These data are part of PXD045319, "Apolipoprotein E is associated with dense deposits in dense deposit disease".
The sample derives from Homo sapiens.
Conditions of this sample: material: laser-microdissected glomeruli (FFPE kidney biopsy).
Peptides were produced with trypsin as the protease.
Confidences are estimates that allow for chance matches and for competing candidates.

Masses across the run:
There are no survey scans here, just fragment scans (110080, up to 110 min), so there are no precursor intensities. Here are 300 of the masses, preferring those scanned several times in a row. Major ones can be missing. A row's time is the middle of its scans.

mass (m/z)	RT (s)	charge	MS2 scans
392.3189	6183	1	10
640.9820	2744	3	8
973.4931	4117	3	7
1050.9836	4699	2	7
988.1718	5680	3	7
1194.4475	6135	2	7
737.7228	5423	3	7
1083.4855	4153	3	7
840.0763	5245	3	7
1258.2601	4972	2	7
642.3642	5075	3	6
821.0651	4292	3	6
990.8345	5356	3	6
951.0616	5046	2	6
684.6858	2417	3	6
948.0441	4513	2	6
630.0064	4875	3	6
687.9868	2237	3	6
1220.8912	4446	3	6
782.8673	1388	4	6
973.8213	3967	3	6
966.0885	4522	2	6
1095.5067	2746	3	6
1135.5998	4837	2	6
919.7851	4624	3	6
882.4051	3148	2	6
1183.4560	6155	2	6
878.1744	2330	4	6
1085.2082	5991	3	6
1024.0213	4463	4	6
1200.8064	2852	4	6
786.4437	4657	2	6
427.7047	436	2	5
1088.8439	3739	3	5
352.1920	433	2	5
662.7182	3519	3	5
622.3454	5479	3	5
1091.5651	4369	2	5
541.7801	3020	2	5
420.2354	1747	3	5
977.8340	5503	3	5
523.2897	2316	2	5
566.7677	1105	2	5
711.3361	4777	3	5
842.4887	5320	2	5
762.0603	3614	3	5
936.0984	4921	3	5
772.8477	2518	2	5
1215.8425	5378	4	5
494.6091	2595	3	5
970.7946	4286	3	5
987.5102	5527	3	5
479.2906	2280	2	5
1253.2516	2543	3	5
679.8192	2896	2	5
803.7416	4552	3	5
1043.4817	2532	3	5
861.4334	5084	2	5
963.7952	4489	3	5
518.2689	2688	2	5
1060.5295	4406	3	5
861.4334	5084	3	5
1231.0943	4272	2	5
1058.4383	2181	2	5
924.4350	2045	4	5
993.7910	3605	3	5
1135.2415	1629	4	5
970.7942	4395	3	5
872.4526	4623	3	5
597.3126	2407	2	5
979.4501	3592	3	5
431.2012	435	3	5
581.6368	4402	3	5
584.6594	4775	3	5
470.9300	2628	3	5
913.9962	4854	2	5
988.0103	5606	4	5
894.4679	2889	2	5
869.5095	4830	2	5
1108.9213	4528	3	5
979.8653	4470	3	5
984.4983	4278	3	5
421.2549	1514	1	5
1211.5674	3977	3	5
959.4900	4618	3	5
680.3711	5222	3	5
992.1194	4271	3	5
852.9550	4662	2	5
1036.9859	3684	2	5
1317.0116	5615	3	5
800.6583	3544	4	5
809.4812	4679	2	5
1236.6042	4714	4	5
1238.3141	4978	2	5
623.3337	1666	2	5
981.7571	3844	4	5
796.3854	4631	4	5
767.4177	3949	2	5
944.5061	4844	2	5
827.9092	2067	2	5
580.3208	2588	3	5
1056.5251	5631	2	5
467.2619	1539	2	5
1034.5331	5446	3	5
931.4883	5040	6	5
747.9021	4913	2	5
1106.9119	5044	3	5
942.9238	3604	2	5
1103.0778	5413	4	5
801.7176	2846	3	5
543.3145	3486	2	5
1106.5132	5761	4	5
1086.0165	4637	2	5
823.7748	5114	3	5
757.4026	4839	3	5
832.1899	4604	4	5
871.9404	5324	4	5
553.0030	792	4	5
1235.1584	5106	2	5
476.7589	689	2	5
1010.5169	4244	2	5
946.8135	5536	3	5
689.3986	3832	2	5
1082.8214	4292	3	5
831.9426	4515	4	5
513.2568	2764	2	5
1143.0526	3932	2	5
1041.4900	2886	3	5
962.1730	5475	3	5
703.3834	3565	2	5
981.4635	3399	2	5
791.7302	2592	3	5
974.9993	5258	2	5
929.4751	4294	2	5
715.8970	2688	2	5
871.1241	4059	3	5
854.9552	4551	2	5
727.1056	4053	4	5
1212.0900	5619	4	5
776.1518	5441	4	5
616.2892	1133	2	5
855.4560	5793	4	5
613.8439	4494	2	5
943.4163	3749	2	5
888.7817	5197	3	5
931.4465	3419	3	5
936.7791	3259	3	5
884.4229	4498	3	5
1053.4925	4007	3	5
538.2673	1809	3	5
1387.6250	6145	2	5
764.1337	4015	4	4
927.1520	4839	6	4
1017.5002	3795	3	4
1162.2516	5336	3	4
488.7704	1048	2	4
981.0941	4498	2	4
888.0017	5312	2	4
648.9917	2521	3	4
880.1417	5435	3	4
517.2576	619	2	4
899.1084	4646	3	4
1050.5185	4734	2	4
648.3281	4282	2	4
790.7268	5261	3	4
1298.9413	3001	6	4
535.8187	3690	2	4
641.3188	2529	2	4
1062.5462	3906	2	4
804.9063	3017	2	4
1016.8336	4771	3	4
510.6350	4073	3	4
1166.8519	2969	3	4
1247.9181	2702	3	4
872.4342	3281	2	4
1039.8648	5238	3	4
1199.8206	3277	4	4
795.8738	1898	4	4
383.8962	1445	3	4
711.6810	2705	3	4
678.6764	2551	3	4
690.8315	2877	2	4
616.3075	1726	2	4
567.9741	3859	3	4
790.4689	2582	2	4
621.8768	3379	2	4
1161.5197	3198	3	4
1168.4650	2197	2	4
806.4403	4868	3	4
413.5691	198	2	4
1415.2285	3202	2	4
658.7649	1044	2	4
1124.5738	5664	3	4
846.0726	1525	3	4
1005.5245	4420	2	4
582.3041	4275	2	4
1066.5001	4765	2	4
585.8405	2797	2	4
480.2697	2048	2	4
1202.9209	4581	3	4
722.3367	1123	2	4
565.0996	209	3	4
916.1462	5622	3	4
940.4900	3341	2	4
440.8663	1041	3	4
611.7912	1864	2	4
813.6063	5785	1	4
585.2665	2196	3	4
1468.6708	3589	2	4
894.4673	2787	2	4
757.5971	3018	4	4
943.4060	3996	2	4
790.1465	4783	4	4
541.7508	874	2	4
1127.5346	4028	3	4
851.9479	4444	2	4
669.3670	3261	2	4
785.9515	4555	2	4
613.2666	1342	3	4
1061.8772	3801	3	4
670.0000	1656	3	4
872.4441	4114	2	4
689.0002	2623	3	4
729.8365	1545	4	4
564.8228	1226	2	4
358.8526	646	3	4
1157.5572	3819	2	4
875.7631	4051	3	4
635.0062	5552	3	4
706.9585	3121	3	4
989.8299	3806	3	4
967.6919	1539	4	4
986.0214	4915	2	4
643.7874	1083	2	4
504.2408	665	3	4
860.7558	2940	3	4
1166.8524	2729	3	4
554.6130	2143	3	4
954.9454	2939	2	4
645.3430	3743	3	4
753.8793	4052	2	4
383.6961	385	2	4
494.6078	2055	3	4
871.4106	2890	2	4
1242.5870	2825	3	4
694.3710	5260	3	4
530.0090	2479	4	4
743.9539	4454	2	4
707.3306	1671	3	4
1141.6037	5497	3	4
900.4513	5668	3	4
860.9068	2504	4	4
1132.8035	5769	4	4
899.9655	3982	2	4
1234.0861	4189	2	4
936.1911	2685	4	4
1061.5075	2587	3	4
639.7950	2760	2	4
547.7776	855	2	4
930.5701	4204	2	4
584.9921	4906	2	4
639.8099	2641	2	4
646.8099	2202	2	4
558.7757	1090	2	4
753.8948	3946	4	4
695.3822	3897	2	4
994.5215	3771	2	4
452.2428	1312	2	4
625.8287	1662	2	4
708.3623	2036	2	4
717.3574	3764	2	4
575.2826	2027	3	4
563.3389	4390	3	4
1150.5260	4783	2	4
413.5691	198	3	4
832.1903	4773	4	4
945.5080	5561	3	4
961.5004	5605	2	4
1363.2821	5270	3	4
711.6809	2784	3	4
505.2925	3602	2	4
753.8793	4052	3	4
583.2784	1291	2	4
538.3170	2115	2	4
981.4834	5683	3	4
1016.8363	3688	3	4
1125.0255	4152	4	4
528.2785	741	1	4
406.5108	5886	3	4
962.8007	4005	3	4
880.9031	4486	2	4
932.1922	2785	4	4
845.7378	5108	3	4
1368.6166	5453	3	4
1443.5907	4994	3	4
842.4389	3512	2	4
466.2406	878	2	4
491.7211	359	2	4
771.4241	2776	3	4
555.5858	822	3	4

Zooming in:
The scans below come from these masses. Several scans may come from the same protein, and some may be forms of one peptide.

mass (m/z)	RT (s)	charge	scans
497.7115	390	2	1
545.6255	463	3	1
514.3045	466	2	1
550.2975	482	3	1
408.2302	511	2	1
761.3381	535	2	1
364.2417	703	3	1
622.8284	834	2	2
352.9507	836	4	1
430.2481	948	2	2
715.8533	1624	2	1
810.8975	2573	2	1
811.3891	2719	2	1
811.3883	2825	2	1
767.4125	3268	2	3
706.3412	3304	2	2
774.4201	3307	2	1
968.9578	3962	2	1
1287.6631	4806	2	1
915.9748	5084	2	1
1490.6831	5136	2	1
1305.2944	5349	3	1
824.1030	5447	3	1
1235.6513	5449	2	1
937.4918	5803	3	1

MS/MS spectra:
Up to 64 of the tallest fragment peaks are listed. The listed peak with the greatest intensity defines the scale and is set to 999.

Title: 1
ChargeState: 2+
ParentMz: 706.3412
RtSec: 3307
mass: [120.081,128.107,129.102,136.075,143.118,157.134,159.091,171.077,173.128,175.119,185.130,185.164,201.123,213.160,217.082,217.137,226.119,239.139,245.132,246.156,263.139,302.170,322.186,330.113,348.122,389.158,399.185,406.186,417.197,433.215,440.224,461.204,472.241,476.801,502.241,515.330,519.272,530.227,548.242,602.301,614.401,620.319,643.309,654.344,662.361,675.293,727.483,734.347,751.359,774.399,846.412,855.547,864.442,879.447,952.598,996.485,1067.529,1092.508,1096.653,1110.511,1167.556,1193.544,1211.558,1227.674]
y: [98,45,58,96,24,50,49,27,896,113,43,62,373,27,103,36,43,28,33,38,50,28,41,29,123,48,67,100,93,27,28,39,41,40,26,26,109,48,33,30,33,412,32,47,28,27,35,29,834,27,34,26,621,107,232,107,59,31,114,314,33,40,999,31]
Ranking: {"TVTDMLMTIC[Carbamidomethyl]AR": "confident"}
Protein: Talin-1 (TLN1, Q9Y490)
Interpreted peaks:
  1211.558 y(10)
  173.128 a(2)
  751.359 y(6)
  864.442 y(7)
  620.319 y(5)
  201.123 b(2)
  1110.511 y(9)
  348.122 TDM internal
  175.119 y(1)
  519.272 y(4)
  217.082 TD internal
  406.186 y(3)
  417.197 b(4)
  399.185 b(4)-H2O
  389.158 y(3)-NH3
  530.227 b(5)-H2O
  1193.544 y(10)-H2O
  461.204 TDML internal
  246.156 y(2)
  217.137 ML-CO internal
  548.242 b(5)
  245.132 ML internal
  643.309 b(6)-H2O
  1092.508 y(9)-H2O
  330.113 TDM-H2O internal
  302.170 b(3)
  502.241 y(4)-NH3
Probable co-eluting peptide: ALMGSPQLVAAVVR (2+, m/z 706.41): b(2) 185.130, y(5) 515.330, y(6) 614.401, y(7) 727.483, y(8) 855.547, y(9) 952.598, y(11) 1096.653

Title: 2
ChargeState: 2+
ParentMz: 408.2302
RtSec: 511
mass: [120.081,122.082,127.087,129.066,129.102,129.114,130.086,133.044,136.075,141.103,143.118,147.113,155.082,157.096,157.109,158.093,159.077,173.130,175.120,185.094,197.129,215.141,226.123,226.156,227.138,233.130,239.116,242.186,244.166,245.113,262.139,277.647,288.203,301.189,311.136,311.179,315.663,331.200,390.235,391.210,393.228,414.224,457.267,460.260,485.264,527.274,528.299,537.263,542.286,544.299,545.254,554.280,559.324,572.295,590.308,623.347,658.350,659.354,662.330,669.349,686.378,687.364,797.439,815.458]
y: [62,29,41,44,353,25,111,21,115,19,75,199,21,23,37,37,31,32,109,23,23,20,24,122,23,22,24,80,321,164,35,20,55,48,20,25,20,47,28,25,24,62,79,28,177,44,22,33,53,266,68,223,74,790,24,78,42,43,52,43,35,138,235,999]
Ranking: {"RWAASPK": "confident"}
Protein: Talin-1 (TLN1, Q9Y490) (or a close relative)
Interpreted peaks:
  815.458 prec
  572.295 b(5)
  129.102 y(1)-H2O
  244.166 y(2)
  544.299 a(5)
  554.280 b(5)-H2O
  147.113 y(1)
  485.264 b(4)
  226.156 y(2)-H2O
  130.086 y(1)-NH3
  457.267 a(4)
  414.224 b(3)
  331.200 y(3)
  669.349 b(6)
  659.354 y(6)
  129.114 a(1)
  227.138 y(2)-NH3
  277.647 b(5)-H2O 2+

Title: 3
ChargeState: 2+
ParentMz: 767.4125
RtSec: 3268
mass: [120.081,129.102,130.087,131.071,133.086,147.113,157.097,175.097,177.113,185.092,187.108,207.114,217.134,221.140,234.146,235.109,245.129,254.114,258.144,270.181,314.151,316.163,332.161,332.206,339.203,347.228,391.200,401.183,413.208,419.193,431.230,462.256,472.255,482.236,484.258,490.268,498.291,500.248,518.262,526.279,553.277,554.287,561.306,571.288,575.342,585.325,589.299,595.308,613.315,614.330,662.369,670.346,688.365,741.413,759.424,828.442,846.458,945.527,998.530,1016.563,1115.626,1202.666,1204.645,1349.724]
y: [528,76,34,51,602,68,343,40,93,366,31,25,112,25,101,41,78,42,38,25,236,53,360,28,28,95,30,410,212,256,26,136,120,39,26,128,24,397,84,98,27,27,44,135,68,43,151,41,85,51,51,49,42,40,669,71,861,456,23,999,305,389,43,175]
Ranking: {"SPFSVAVSPSLDLSK": "confident"}
Protein: Filamin-A (FLNA, P21333)
Interpreted peaks:
  1016.563 y(10)
  846.458 y(8)
  759.424 y(7)
  120.081 imm F
  945.527 y(9)
  401.183 b(4)-H2O
  500.248 b(5)-H2O
  1202.666 y(12)
  185.092 b(2)
  332.161 b(3)
  157.097 a(2)
  1115.626 y(11)
  419.193 b(4)
  314.151 b(3)-H2O
  1349.724 y(13)
  589.299 b(6)
  462.256 y(4)
  571.288 b(6)-H2O
  490.268 a(5)
  217.134 PF-CO internal
  234.146 y(2)
  347.228 y(3)
  613.315 PSLDLS internal
  518.262 b(5)
  245.129 PF internal
  129.102 y(1)-H2O
  828.442 y(8)-H2O
  575.342 y(5)
  147.113 y(1)
  662.369 y(6)
  561.306 a(6)
  688.365 b(7)
  235.109 FS internal
  741.413 y(7)-H2O
  258.144 SVA internal
  130.087 y(1)-NH3
  187.108 SV internal
  391.200 a(4)
  431.230 PFSV internal
  270.181 VAV internal
  207.114 FS-CO internal

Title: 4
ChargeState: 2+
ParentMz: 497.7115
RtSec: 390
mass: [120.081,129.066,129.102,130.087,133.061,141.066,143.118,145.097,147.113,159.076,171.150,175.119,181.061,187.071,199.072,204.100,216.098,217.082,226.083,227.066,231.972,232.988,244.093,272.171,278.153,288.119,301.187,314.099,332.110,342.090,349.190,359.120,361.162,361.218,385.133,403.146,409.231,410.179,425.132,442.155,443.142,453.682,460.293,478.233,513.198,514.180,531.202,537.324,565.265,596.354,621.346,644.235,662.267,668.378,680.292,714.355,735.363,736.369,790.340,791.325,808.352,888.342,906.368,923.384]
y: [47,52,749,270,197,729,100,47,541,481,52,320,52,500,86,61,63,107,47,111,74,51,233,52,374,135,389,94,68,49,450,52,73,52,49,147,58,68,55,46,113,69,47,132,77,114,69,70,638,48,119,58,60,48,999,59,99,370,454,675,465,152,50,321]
Ranking: {"ADQDSEAMK": "confident"}
Protein: Talin-1 (TLN1, Q9Y490)
Interpreted peaks:
  680.292 y(6)
  129.102 y(1)-H2O
  791.325 y(7)-NH3
  565.265 y(5)
  147.113 y(1)
  187.071 b(2)
  159.076 a(2)
  808.352 y(7)
  790.340 y(7)-H2O
  349.190 y(3)
  278.153 y(2)
  923.384 y(8)
  130.087 y(1)-NH3
  244.093 DQ internal
  403.146 DSEA internal
  288.119 SEA internal
  478.233 y(4)
  217.082 SE internal
  314.099 DSE-H2O internal
  199.072 SE-H2O internal
  453.682 y(8)-NH3 2+
  332.110 DSE internal
  216.098 DQ-CO internal
  359.120 DQD internal

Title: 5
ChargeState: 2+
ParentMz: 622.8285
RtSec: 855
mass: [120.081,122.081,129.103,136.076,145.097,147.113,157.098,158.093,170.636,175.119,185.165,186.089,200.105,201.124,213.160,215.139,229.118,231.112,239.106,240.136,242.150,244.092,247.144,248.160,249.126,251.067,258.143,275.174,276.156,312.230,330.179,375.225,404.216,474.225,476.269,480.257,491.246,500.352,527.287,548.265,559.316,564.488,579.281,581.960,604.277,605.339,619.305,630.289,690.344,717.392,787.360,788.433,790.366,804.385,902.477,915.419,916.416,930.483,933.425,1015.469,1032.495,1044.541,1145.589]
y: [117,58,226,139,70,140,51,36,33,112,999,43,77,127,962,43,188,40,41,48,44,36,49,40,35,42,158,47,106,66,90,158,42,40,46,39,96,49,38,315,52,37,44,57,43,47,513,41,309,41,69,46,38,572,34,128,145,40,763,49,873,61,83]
Ranking: {"VLVQ[Deamidated]NAAGSQEK": "confident"}
Protein: Talin-1 (TLN1, Q9Y490)
Interpreted peaks:
  185.165 a(2)
  213.160 b(2)
  1032.495 y(10)
  933.425 y(9)
  804.385 y(8)
  619.305 y(6)
  548.265 y(5)
  690.344 y(7)
  129.103 y(1)-H2O
  229.118 VQ[Deamidated] internal
  258.143 y(2)-H2O
  916.416 y(9)-H2O isotope
  147.113 y(1)
  915.419 y(9)-H2O
  201.124 VQ[Deamidated]-CO internal
  276.156 y(2)
  491.246 y(4)
  1145.589 y(11)
  200.105 AAG internal
  787.360 y(8)-NH3
  312.230 b(3)
  1015.469 y(10)-NH3
  186.089 NA internal
  404.216 y(3)
  474.225 y(4)-NH3
  158.093 NA-CO internal
  244.092 Q[Deamidated]N internal

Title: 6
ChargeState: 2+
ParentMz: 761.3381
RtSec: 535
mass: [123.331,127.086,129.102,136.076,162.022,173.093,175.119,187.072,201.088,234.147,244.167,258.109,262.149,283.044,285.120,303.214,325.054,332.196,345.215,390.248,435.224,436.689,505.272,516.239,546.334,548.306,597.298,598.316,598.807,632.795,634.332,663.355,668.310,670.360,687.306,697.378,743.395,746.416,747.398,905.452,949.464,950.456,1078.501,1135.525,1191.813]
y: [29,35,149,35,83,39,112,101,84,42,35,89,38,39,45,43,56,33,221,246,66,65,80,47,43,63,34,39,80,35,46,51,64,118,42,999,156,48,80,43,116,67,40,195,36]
Ranking: {"ADAEGESDLEN[Deamidated]SRK": "confident"}
Protein: Talin-1 (TLN1, Q9Y490)
Interpreted peaks:
  390.248 y(3)
  1135.525 y(10)
  129.102 y(1)-H2O
  949.464 y(8)
  187.072 b(2)
  258.109 b(3)
  505.272 y(4)
  747.398 y(6)
  668.310 y(12) 2+
  303.214 y(2)
  1078.501 y(9)
  632.795 y(11) 2+

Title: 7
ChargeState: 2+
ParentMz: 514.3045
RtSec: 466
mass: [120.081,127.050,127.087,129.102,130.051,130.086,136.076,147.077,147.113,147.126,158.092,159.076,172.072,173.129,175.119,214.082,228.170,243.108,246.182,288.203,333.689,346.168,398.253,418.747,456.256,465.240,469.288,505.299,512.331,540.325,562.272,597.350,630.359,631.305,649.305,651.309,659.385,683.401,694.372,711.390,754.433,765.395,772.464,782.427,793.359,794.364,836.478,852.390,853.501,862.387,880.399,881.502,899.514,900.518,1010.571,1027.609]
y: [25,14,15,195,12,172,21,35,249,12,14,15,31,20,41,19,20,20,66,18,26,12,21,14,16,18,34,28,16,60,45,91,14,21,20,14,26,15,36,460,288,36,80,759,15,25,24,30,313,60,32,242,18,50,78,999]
Ranking: {"RLQAAGNAVK": "confident"}
Protein: Talin-1 (TLN1, Q9Y490) (or a close relative)
Interpreted peaks:
  782.427 b(8)
  711.390 b(7)
  853.501 a(9)
  754.433 a(8)
  147.113 y(1)
  881.502 b(9)
  129.102 y(1)-H2O
  130.086 y(1)-NH3
  597.350 b(6)
  246.182 y(2)
  540.325 b(5)
  765.395 b(8)-NH3
  469.288 b(4)
  172.072 GN internal
  505.299 prec-H2O 2+
  398.253 b(3)
  243.108 AGN internal
  228.170 y(2)-H2O
  512.331 a(5)
  630.359 y(7)

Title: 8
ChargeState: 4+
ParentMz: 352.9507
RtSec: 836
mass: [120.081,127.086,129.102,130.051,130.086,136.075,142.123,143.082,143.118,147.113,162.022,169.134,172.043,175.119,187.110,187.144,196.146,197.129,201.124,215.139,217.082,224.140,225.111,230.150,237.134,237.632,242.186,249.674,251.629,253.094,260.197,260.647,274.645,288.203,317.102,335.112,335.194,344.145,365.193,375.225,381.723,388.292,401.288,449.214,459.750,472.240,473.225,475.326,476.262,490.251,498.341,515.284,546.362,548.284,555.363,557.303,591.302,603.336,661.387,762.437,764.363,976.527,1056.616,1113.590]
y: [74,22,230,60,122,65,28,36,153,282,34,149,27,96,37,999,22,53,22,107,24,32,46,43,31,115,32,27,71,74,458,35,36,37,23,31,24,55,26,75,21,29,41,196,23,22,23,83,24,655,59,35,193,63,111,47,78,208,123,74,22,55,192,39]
Ranking: {"VPVHDVTDASK[Methyl]VK": "doubtful", "VPVHDVTDASKVK[Methyl]": "doubtful"}
Protein: Filamin-A (FLNA, P21333), if the peptide is right
Interpreted peaks, taking the likeliest candidate:
  147.113 y(1)
  129.102 y(1)-H2O
  449.214 PVHD internal
  546.362 y(5)
  169.134 a(2)
  661.387 y(6)
  130.086 y(1)-NH3
  475.326 y(4)
  762.437 y(7)
  548.284 b(5)
  976.527 y(9)
  197.129 b(2)
  557.303 y(10) 2+
  1113.590 y(10)
  274.645 b(5) 2+
  388.292 y(3)
  381.723 y(7) 2+

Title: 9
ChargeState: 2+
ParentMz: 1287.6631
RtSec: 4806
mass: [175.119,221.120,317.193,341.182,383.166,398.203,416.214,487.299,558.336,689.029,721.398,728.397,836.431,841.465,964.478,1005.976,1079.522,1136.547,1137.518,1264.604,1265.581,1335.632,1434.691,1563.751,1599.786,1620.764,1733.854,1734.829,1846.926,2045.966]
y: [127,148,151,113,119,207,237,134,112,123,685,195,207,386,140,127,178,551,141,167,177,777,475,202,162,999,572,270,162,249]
Ranking: {"AVSSAIAQLLGEVAQGNEN[Deamidated]YAGIAAR": "fairly confident", "AVSSAIAQLLGEVAQGN[Deamidated]ENYAGIAAR": "doubtful"}
Protein: Talin-1 (TLN1, Q9Y490)
Interpreted peaks, taking the likeliest candidate:
  1620.764 y(16)
  1335.632 y(13)
  721.398 y(7)
  1733.854 y(17)
  1136.547 y(11)
  1434.691 y(14)
  841.465 b(9)
  416.214 b(5)
  398.203 b(5)-H2O
  836.431 y(8)
  1563.751 y(15)
  728.397 b(8)
  1079.522 y(10)
  1264.604 y(12)
  1846.926 y(18)
  317.193 y(3)
  487.299 y(5)
  175.119 y(1)
  558.336 y(6)

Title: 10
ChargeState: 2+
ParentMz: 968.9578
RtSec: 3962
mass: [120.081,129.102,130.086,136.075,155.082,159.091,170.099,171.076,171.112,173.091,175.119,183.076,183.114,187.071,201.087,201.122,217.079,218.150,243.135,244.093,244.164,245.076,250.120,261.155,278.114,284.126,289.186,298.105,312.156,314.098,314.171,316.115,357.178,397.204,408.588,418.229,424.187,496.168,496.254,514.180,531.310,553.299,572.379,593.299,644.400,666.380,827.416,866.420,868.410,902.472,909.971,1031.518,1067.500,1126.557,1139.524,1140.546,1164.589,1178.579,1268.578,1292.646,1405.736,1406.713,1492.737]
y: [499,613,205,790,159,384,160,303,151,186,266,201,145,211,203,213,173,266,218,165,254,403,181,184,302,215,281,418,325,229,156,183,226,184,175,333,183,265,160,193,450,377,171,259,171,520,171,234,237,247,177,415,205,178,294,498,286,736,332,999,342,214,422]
Ranking: {"EADESLNFEEQ[Deamidated]ILEAAK": "fairly confident"}
Protein: Talin-1 (TLN1, Q9Y490)
Interpreted peaks:
  1292.646 y(11)
  1178.579 y(10)
  129.102 y(1)-H2O
  120.081 imm F
  531.310 y(5)
  1492.737 y(13)
  298.105 b(3)-H2O
  1031.518 y(9)
  1405.736 y(12)
  418.229 y(4)
  289.186 y(3)
  218.150 y(2)
  902.472 y(8)
  201.122 y(2)-NH3
  130.086 y(1)-NH3
  201.087 b(2)
  183.076 b(2)-H2O
  514.180 b(5)-H2O
  173.091 a(2)
  316.115 b(3)
  644.400 y(6)
  314.171 LEA internal

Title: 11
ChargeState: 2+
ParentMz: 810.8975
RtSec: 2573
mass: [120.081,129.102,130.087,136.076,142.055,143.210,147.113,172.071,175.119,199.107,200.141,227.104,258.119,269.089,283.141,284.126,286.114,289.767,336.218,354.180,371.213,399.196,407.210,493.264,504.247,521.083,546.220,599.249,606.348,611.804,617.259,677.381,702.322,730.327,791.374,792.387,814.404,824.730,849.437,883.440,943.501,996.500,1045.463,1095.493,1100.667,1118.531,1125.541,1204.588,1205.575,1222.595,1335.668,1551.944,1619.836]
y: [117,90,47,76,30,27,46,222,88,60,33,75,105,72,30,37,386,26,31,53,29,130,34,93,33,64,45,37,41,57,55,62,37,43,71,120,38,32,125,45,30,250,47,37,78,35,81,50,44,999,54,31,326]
Ranking: {"NGNLPEFGDAISTASK": "confident"}
Protein: Talin-1 (TLN1, Q9Y490)
Interpreted peaks:
  1222.595 y(12)
  286.114 b(3)
  996.500 y(10)
  172.071 b(2)
  399.196 b(4)
  849.437 y(9)
  120.081 imm F
  258.119 a(3)
  493.264 y(5)
  129.102 y(1)-H2O
  1125.541 y(11)
  227.104 PE internal
  269.089 b(3)-NH3
  677.381 y(7)
  199.107 PE-CO internal
  611.804 y(12) 2+
  617.259 PEFGDA internal
  1335.668 y(13)
  1204.588 y(12)-H2O
  130.087 y(1)-NH3
  147.113 y(1)
  546.220 PEFGD internal
  1205.575 y(12)-NH3
  606.348 y(6)

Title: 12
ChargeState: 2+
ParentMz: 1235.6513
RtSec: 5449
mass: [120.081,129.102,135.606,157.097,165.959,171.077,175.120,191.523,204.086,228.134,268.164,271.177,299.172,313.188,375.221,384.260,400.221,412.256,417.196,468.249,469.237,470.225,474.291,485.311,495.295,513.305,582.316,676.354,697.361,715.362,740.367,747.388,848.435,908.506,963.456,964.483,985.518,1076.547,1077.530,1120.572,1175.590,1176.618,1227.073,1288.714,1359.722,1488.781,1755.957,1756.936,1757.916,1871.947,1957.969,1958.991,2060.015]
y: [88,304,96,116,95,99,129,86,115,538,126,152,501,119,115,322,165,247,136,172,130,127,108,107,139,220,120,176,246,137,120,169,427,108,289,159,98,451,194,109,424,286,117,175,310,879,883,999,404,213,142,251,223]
Ranking: {"GVAALTSDPAVQ[Deamidated]AIVLDTASDVLDK": "confident"}
Protein: Talin-1 (TLN1, Q9Y490)
Interpreted peaks:
  1755.957 y(17)
  1488.781 y(14)
  228.134 b(3)
  299.172 b(4)
  1076.547 y(10)
  848.435 y(8)
  384.260 a(5)
  1359.722 y(13)
  129.102 a(2)
  963.456 y(9)
  412.256 b(5)
  697.361 b(8)-H2O
  513.305 b(6)
  676.354 y(6)
  1288.714 y(12)
  468.249 PAVQ[Deamidated]A internal
  747.388 y(7)
  271.177 a(4)
  1957.969 y(19)
  495.295 b(6)-H2O
  715.362 b(8)
  417.196 LTSD internal
  268.164 PAV internal
  582.316 b(7)-H2O
  157.097 b(2)
  375.221 y(3)
  474.291 y(4)
  485.311 a(6)

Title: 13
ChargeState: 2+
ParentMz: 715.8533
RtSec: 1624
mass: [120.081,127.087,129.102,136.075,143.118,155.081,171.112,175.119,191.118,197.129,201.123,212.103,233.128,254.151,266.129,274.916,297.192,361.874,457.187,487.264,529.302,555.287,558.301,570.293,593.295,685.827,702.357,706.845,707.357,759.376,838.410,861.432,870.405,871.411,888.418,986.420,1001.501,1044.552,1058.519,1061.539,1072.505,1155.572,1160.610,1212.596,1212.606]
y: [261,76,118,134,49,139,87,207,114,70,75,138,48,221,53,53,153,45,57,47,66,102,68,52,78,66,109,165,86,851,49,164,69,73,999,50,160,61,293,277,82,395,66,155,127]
Ranking: {"AFGPGLQ[Deamidated]GGSAGSPAR": "confident"}
Protein: Filamin-A (FLNA, P21333)
Interpreted peaks:
  888.418 y(10)
  759.376 y(9)
  1155.572 y(13)
  1058.519 y(12)
  120.081 imm F
  175.119 y(1)
  706.845 prec-H2O 2+
  1001.501 y(11)
  1212.596 y(14)
  155.081 GP internal
  212.103 GPG internal
  191.118 a(2)
  702.357 y(8)
  171.112 GL internal
  127.087 GP-CO internal
  871.411 y(10)-H2O isotope
  870.405 y(10)-H2O
  558.301 y(6)
  143.118 GL-CO internal
  487.264 y(5)

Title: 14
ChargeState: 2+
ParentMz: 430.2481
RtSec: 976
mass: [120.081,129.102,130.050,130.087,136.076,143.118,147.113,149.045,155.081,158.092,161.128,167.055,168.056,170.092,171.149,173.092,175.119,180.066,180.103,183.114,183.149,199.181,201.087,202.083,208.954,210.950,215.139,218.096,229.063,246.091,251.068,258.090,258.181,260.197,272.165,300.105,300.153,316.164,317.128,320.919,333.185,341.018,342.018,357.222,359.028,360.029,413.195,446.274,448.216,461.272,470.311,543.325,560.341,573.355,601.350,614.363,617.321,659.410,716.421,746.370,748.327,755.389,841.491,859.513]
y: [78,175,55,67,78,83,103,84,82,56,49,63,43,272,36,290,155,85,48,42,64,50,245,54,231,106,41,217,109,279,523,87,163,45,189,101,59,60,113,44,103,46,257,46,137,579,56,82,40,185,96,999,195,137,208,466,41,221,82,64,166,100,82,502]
Ranking: {"AQ[Deamidated]VVSNLK": "leaning"}
Protein: Talin-1 (TLN1, Q9Y490), if the peptide is right
Interpreted peaks:
  173.092 a(2)
  201.087 b(2)
  659.410 y(6)
  560.341 y(5)
  461.272 y(4)
  129.102 y(1)-H2O
  147.113 y(1)
  130.087 y(1)-NH3
  300.153 b(3)
  260.197 y(2)

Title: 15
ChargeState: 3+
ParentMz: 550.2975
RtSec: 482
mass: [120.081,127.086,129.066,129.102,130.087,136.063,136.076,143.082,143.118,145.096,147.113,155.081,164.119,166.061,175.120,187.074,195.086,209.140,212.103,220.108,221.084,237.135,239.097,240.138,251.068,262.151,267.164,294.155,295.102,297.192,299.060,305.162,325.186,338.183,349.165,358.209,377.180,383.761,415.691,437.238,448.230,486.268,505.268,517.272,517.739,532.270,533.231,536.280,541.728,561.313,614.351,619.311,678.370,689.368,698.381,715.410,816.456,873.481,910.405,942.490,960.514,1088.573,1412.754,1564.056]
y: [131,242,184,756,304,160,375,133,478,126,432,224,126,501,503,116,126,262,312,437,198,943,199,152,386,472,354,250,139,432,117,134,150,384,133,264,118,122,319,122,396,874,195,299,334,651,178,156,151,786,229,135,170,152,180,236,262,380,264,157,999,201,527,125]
Ranking: {"VHGPGIQSGTTNK[Methyl]PNK": "fairly confident"}
Protein: Filamin-A (FLNA, P21333)
Interpreted peaks:
  960.514 y(9)
  237.135 b(2)
  561.313 b(6)
  129.102 y(1)-H2O
  1412.754 y(14)
  147.113 y(1)
  448.230 b(5)
  873.481 y(8)
  212.103 GPG internal
  130.087 y(1)-NH3
  517.272 y(15) 3+
  358.209 y(3)
  816.456 y(7)
  209.140 a(2)
  294.155 b(3)
  715.410 y(6)
  1088.573 y(10)
  698.381 y(6)-NH3
  678.370 y(13) 2+
  942.490 y(9)-H2O
  536.280 y(10)-NH3 2+
  689.368 b(7)
  325.186 GPGI internal
  437.238 y(8) 2+

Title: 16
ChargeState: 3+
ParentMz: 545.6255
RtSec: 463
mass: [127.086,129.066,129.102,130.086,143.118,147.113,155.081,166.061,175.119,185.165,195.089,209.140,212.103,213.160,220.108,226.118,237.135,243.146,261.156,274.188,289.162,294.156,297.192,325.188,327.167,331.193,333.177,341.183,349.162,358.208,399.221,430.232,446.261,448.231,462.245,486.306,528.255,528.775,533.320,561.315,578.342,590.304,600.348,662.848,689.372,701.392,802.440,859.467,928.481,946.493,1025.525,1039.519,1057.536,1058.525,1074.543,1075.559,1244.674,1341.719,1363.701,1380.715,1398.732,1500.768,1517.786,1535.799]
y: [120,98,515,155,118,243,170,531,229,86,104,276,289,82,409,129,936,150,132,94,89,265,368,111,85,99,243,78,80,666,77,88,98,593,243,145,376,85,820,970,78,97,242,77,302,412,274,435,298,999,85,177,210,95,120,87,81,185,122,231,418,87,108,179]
Relative to scan 15, the neutral mass is about 14.02 Da lighter. Recurring here: that scan's b(2), b(3), b(5), b(6), b(7), y(1) and y(3). Shifted by that mass, divided by the ion's charge: scan 15's y(6) to 701.392, y(7) to 802.440, y(8) to 859.467, y(8) 2+ to 430.232, y(9) to 946.493.
Ranking: {"VHGPGIQSGTTNKPNK": "confident"}
Protein: Filamin-A (FLNA, P21333)
Interpreted peaks:
  946.493 y(9)
  561.315 b(6)
  237.135 b(2)
  533.320 a(6)
  358.208 y(3)
  448.231 b(5)
  129.102 y(1)-H2O
  859.467 y(8)
  1398.732 y(14)
  701.392 y(6)
  689.372 b(7)
  928.481 y(9)-H2O
  212.103 PN internal
  209.140 a(2)
  802.440 y(7)
  294.156 b(3)
  147.113 y(1)
  600.348 y(5)
  1380.715 y(14)-H2O
  1057.536 y(10)-NH3
  1341.719 y(13)
  1535.799 y(15)
  155.081 GP internal
  130.086 y(1)-NH3
  243.146 y(2)-H2O
  486.306 y(4)
  261.156 y(2)
  1074.543 y(10)
  127.086 GP-CO internal
  325.188 GPGI internal
  1517.786 y(15)-H2O
  195.089 HG internal
  430.232 y(8) 2+
  528.775 y(10)-H2O 2+
  1244.674 y(12)
  349.162 HGPG internal
  341.183 y(3)-NH3
  662.848 y(13)-NH3 2+

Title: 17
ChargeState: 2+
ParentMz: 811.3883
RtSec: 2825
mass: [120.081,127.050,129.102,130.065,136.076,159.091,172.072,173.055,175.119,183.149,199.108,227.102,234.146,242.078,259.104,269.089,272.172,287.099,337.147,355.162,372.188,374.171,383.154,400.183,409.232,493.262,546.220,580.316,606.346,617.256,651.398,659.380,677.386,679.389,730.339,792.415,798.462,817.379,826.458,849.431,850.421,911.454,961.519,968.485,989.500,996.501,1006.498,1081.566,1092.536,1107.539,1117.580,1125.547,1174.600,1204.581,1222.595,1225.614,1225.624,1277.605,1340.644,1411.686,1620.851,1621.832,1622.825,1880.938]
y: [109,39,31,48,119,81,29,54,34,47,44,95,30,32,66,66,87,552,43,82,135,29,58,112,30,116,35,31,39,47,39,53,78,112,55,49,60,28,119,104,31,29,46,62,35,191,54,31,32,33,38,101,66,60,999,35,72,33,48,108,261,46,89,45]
Compared with scan 11, the neutral mass is about 0.98 Da heavier. The peaks in common include scan 11's y(5), y(6), y(7), y(9), y(10), y(11) and y(12). Moved by the same mass: scan 11's b(2) to 173.055, b(3) to 287.099, b(4) to 400.183.
Ranking: {"N[Deamidated]GNLPEFGDAISTASK": "fairly confident", "NGN[Deamidated]LPEFGDAISTASK": "doubtful"}
Protein: Talin-1 (TLN1, Q9Y490)
Interpreted peaks, taking the likeliest candidate:
  1222.595 y(12)
  287.099 b(3)
  996.501 y(10)
  372.188 a(4)
  493.262 y(5)
  400.183 b(4)
  120.081 imm F
  849.431 y(9)
  1125.547 y(11)
  227.102 PE internal
  677.386 y(7)
  259.104 a(3)
  269.089 b(3)-H2O
  1204.581 y(12)-H2O
  383.154 b(4)-NH3
  173.055 b(2)
  659.380 y(7)-H2O
  792.415 y(8)
  617.256 PEFGDA internal
  199.108 PE-CO internal
  606.346 y(6)
  546.220 PEFGD internal
  1107.539 y(11)-H2O
  129.102 y(1)-H2O
  234.146 y(2)
  374.171 PEF internal
  172.072 GN internal

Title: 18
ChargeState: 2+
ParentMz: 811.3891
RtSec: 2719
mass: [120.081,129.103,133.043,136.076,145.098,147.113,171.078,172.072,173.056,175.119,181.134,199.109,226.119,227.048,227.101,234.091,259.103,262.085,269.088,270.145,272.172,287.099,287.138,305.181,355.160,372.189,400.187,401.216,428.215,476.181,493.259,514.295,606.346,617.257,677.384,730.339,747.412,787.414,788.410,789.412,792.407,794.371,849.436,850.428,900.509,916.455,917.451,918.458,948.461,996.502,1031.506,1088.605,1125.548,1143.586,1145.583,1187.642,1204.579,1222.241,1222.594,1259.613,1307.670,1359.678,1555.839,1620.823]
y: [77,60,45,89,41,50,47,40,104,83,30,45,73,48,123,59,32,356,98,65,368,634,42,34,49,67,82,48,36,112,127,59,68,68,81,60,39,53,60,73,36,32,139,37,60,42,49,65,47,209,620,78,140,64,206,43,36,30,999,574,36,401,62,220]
Same precursor as scan 17, but 2 min earlier. The peaks in common include scan 17's y(5), y(6), y(7), y(8), y(9), y(10), y(11) and y(12).
Ranking: {"N[Deamidated]GNLPEFGDAISTASK": "leaning", "NGN[Deamidated]LPEFGDAISTASK": "doubtful"}
Protein: Talin-1 (TLN1, Q9Y490)
Interpreted peaks, taking the likeliest candidate:
  1222.594 y(12)
  287.099 b(3)
  996.502 y(10)
  1125.548 y(11)
  849.436 y(9)
  493.259 y(5)
  173.056 b(2)
  269.088 b(3)-H2O
  400.187 b(4)
  677.384 y(7)
  120.081 imm F
  606.346 y(6)
  617.257 PEFGDA internal
  372.189 a(4)
  129.103 y(1)-H2O
  147.113 y(1)
  1204.579 y(12)-H2O
  792.407 y(8)
  305.181 y(3)
  259.103 a(3)

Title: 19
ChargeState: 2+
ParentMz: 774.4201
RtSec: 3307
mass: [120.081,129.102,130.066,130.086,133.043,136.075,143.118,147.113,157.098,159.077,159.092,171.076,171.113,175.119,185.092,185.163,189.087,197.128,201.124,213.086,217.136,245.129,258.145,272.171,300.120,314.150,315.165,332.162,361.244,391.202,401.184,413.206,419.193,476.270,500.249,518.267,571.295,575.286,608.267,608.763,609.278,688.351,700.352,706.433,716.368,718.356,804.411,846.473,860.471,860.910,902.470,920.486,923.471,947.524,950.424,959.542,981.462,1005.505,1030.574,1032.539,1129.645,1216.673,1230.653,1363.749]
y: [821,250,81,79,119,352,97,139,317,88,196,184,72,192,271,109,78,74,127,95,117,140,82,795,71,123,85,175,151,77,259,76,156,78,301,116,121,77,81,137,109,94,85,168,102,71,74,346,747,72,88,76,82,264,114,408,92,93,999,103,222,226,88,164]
Ranking: no confident match

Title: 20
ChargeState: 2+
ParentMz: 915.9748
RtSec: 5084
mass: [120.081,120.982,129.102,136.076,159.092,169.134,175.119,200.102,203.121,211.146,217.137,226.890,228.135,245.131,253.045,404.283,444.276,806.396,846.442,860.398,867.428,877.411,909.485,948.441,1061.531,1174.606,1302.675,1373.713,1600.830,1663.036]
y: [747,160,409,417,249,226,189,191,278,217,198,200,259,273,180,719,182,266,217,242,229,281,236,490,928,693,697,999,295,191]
Ranking: {"MVGGIAQIIAAQ[Deamidated]EEMLR": "fairly confident"}
Protein: Talin-1 (TLN1, Q9Y490)
Interpreted peaks:
  1373.713 y(12)
  1061.531 y(9)
  1302.675 y(11)
  1174.606 y(10)
  948.441 y(8)
  1600.830 y(15)
  877.411 y(7)
  203.121 a(2)
  245.131 ML internal
  228.135 GGI internal
  217.137 ML-CO internal
  200.102 AQ internal
  175.119 y(1)

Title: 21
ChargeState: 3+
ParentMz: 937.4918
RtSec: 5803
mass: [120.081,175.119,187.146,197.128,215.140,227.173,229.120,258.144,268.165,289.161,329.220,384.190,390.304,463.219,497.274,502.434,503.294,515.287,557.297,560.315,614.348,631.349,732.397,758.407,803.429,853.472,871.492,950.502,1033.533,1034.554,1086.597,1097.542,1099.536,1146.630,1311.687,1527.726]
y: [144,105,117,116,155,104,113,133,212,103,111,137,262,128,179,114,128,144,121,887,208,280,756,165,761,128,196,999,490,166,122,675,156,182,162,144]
Ranking: {"ITAASAVSGIIADLDTTIM[Oxidation]FATAGTLNR": "confident"}
Protein: Talin-1 (TLN1, Q9Y490)
Interpreted peaks:
  950.502 y(9)
  560.315 y(5)
  803.429 y(8)
  732.397 y(7)
  1097.542 y(10)
  631.349 y(6)
  268.165 b(3)-H2O
  614.348 b(7)
  871.492 b(10)
  1146.630 y(11)-CH4SO
  497.274 b(6)-H2O
  758.407 b(9)
  1311.687 y(12)
  215.140 b(2)
  515.287 b(6)
  120.081 imm F
  1527.726 y(14)
  258.144 SAV internal
  503.294 y(4)
  463.219 TTIM[Oxidation] internal
  853.472 b(10)-H2O
  187.146 a(2)
  197.128 b(2)-H2O
  229.120 DL internal
  175.119 y(1)
  289.161 y(2)

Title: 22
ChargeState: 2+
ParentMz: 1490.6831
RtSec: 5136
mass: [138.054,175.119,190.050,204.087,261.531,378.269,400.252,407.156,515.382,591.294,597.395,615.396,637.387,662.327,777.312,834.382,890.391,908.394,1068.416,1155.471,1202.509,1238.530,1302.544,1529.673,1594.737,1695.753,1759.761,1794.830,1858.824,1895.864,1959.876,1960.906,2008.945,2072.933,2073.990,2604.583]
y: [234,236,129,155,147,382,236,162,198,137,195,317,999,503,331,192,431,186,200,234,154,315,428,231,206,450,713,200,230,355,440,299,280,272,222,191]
Ranking: {"YDQATDTILTVTENIFSSM[Oxidation]GDAGEMVR": "fairly confident"}
Protein: Talin-1 (TLN1, Q9Y490)
Interpreted peaks:
  1759.761 y(16)
  662.327 y(6)
  1695.753 y(16)-CH4SO
  1959.876 y(18)
  890.391 b(8)-H2O
  1302.544 y(12)
  777.312 b(7)-H2O
  175.119 y(1)
  1155.471 y(11)
  1529.673 y(14)
  1858.824 y(17)
  1794.830 y(17)-CH4SO
  834.382 y(8)
  908.394 b(8)
  407.156 b(3)
  591.294 y(5)

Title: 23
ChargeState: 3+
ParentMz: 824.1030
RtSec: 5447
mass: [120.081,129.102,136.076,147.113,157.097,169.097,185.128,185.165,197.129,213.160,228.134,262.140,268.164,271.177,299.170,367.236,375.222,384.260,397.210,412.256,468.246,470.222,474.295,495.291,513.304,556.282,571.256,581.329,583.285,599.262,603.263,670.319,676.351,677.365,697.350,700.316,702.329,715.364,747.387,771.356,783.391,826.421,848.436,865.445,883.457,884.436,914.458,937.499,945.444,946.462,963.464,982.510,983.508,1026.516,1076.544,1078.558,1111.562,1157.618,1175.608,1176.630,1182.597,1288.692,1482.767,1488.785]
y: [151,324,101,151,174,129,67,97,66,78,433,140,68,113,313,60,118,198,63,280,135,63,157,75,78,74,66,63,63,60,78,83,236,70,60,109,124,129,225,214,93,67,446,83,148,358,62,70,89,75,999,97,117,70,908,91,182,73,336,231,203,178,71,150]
The same neutral mass as scan 12, at another charge and at about the same time. Shared peaks include that scan's y(4), y(6), y(7), y(8), y(9), y(10), y(12) and y(14).
Ranking: {"GVAALTSDPAVQ[Deamidated]AIVLDTASDVLDK": "confident"}
Protein: Talin-1 (TLN1, Q9Y490)
Interpreted peaks:
  963.464 y(9)
  1076.544 y(10)
  848.436 y(8)
  228.134 b(3)
  1175.608 y(11)
  129.102 a(2)
  299.170 b(4)
  412.256 b(5)
  676.351 y(6)
  747.387 y(7)
  1182.597 b(13)
  384.260 a(5)
  1111.562 b(12)
  1288.692 y(12)
  157.097 b(2)
  474.295 y(4)
  147.113 y(1)
  1488.785 y(14)
  883.457 b(10)
  262.140 y(2)
  468.246 PAVQ[Deamidated]A internal
  715.364 b(8)
  169.097 PA internal
  375.222 y(3)
  983.508 b(11) isotope
  271.177 a(4)
  185.165 IV-CO internal
  982.510 b(11)
  945.444 y(9)-H2O
  865.445 b(10)-H2O
  513.304 b(6)
  213.160 IV internal
  495.291 b(6)-H2O
  1157.618 y(23) 2+
  268.164 PAV internal
  185.128 AL internal
  397.210 PAVQ[Deamidated] internal
  581.329 PAVQ[Deamidated]AI internal
  697.350 b(8)-H2O

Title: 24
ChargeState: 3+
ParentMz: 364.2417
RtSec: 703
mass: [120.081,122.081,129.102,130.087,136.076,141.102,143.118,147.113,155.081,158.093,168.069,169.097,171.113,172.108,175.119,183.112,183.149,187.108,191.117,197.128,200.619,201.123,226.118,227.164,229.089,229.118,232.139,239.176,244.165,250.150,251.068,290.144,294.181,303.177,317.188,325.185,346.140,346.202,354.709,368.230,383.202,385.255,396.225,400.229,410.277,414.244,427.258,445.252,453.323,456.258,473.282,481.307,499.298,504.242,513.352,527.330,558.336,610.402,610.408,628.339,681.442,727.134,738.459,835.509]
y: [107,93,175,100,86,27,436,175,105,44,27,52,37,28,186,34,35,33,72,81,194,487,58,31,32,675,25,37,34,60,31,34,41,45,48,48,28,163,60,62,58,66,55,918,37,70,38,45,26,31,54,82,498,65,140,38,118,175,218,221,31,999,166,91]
Ranking: {"LK[Methyl]PGAPLRPK": "tentative"}
Protein: Filamin-A (FLNA, P21333), if the peptide is right
Interpreted peaks:
  147.113 y(1)
  129.102 y(1)-H2O
  610.402 y(5)
  738.459 y(7)
  513.352 y(4)
  130.087 y(1)-NH3
  835.509 y(8)
  481.307 b(5)
  197.128 b(4)-NH3 2+
  410.277 b(4)
  239.176 b(2)-NH3
  244.165 y(2)
  681.442 y(6)

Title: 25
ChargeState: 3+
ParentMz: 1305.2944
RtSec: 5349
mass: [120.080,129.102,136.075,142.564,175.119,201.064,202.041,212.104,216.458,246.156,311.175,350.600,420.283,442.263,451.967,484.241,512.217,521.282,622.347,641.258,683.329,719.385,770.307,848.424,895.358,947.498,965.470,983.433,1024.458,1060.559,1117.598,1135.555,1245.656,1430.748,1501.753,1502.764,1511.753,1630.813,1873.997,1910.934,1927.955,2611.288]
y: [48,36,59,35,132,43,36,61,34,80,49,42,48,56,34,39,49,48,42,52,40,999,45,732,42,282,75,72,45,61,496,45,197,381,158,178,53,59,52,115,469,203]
Ranking: {"ALC[Trioxidation]GFTEAAAQAAYLVGVSDPNSQAGQQGLVEPTQFAR": "doubtful"}
Protein: Talin-1 (TLN1, Q9Y490), if the peptide is right
Interpreted peaks:
  719.385 y(6)
  848.424 y(7)
  1117.598 y(10)
  1927.955 y(18)
  1430.748 y(13)
  947.498 y(8)
  1245.656 y(11)
  175.119 y(1)
  1910.934 y(18)-NH3
  246.156 y(2)
  212.104 PN internal
  136.075 imm Y
  641.258 b(6)
  120.080 imm F
  521.282 y(4)
  770.307 b(7)

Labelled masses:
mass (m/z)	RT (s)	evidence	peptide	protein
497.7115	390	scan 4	ADQDSEAMK	TLN1
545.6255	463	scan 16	VHGPGIQSGTTNKPNK	FLNA
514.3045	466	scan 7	RLQAAGNAVK	TLN1 (or a close relative)
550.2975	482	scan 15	VHGPGIQSGTTNK[Methyl]PNK	FLNA
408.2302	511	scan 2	RWAASPK	TLN1 (or a close relative)
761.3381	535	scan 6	ADAEGESDLEN[Deamidated]SRK	TLN1
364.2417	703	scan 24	LK[Methyl]PGAPLRPK (only a guess)	FLNA, if the peptide is right
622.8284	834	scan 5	VLVQ[Deamidated]NAAGSQEK	TLN1
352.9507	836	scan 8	VPVHDVTDASK[Methyl]VK (only a guess)	FLNA, if the peptide is right
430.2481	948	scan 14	AQ[Deamidated]VVSNLK (uncertain)	TLN1, if the peptide is right
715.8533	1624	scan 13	AFGPGLQ[Deamidated]GGSAGSPAR	FLNA
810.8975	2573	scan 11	NGNLPEFGDAISTASK	TLN1
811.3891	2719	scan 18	N[Deamidated]GNLPEFGDAISTASK (site uncertain)	TLN1
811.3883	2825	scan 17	N[Deamidated]GNLPEFGDAISTASK (site uncertain)	TLN1
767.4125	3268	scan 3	SPFSVAVSPSLDLSK	FLNA
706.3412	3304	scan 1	TVTDMLMTIC[Carbamidomethyl]AR	TLN1
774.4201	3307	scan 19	not assigned	-
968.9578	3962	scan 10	EADESLNFEEQ[Deamidated]ILEAAK	TLN1
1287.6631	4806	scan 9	AVSSAIAQLLGEVAQGNEN[Deamidated]YAGIAAR (site uncertain)	TLN1
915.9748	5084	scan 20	MVGGIAQIIAAQ[Deamidated]EEMLR	TLN1
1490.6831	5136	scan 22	YDQATDTILTVTENIFSSM[Oxidation]GDAGEMVR	TLN1
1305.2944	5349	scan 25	ALC[Trioxidation]GFTEAAAQAAYLVGVSDPNSQAGQQGLVEPTQFAR (only a guess)	TLN1, if the peptide is right
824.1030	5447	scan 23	GVAALTSDPAVQ[Deamidated]AIVLDTASDVLDK	TLN1
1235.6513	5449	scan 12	GVAALTSDPAVQ[Deamidated]AIVLDTASDVLDK	TLN1
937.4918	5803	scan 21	ITAASAVSGIIADLDTTIM[Oxidation]FATAGTLNR	TLN1

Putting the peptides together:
- Scans 1, 2, 4, 5, 6, 7, 9, 10, 11, 12, 17, 18, 20, 21, 22 and 23: 13 peptides of Talin-1 (TLN1, Q9Y490). These scans cover residues 107-118, 358-364, 798-824, 842-855, 1097-1122, 1137-1161, 1416-1431, 1979-2006, 2032-2043, 2334-2350, 2446-2464 and 2494-2510 of its 2541 residues. 2 of the peptides could also come from a close relative. Scans 14 and 25 may belong here too.
- Scans 3, 13, 15 and 16: 3 peptides of Filamin-A (FLNA, P21333). These scans cover residues 959-973, 1072-1087 and 1360-1375 of its 2647 residues. Scans 8 and 24 may belong here too.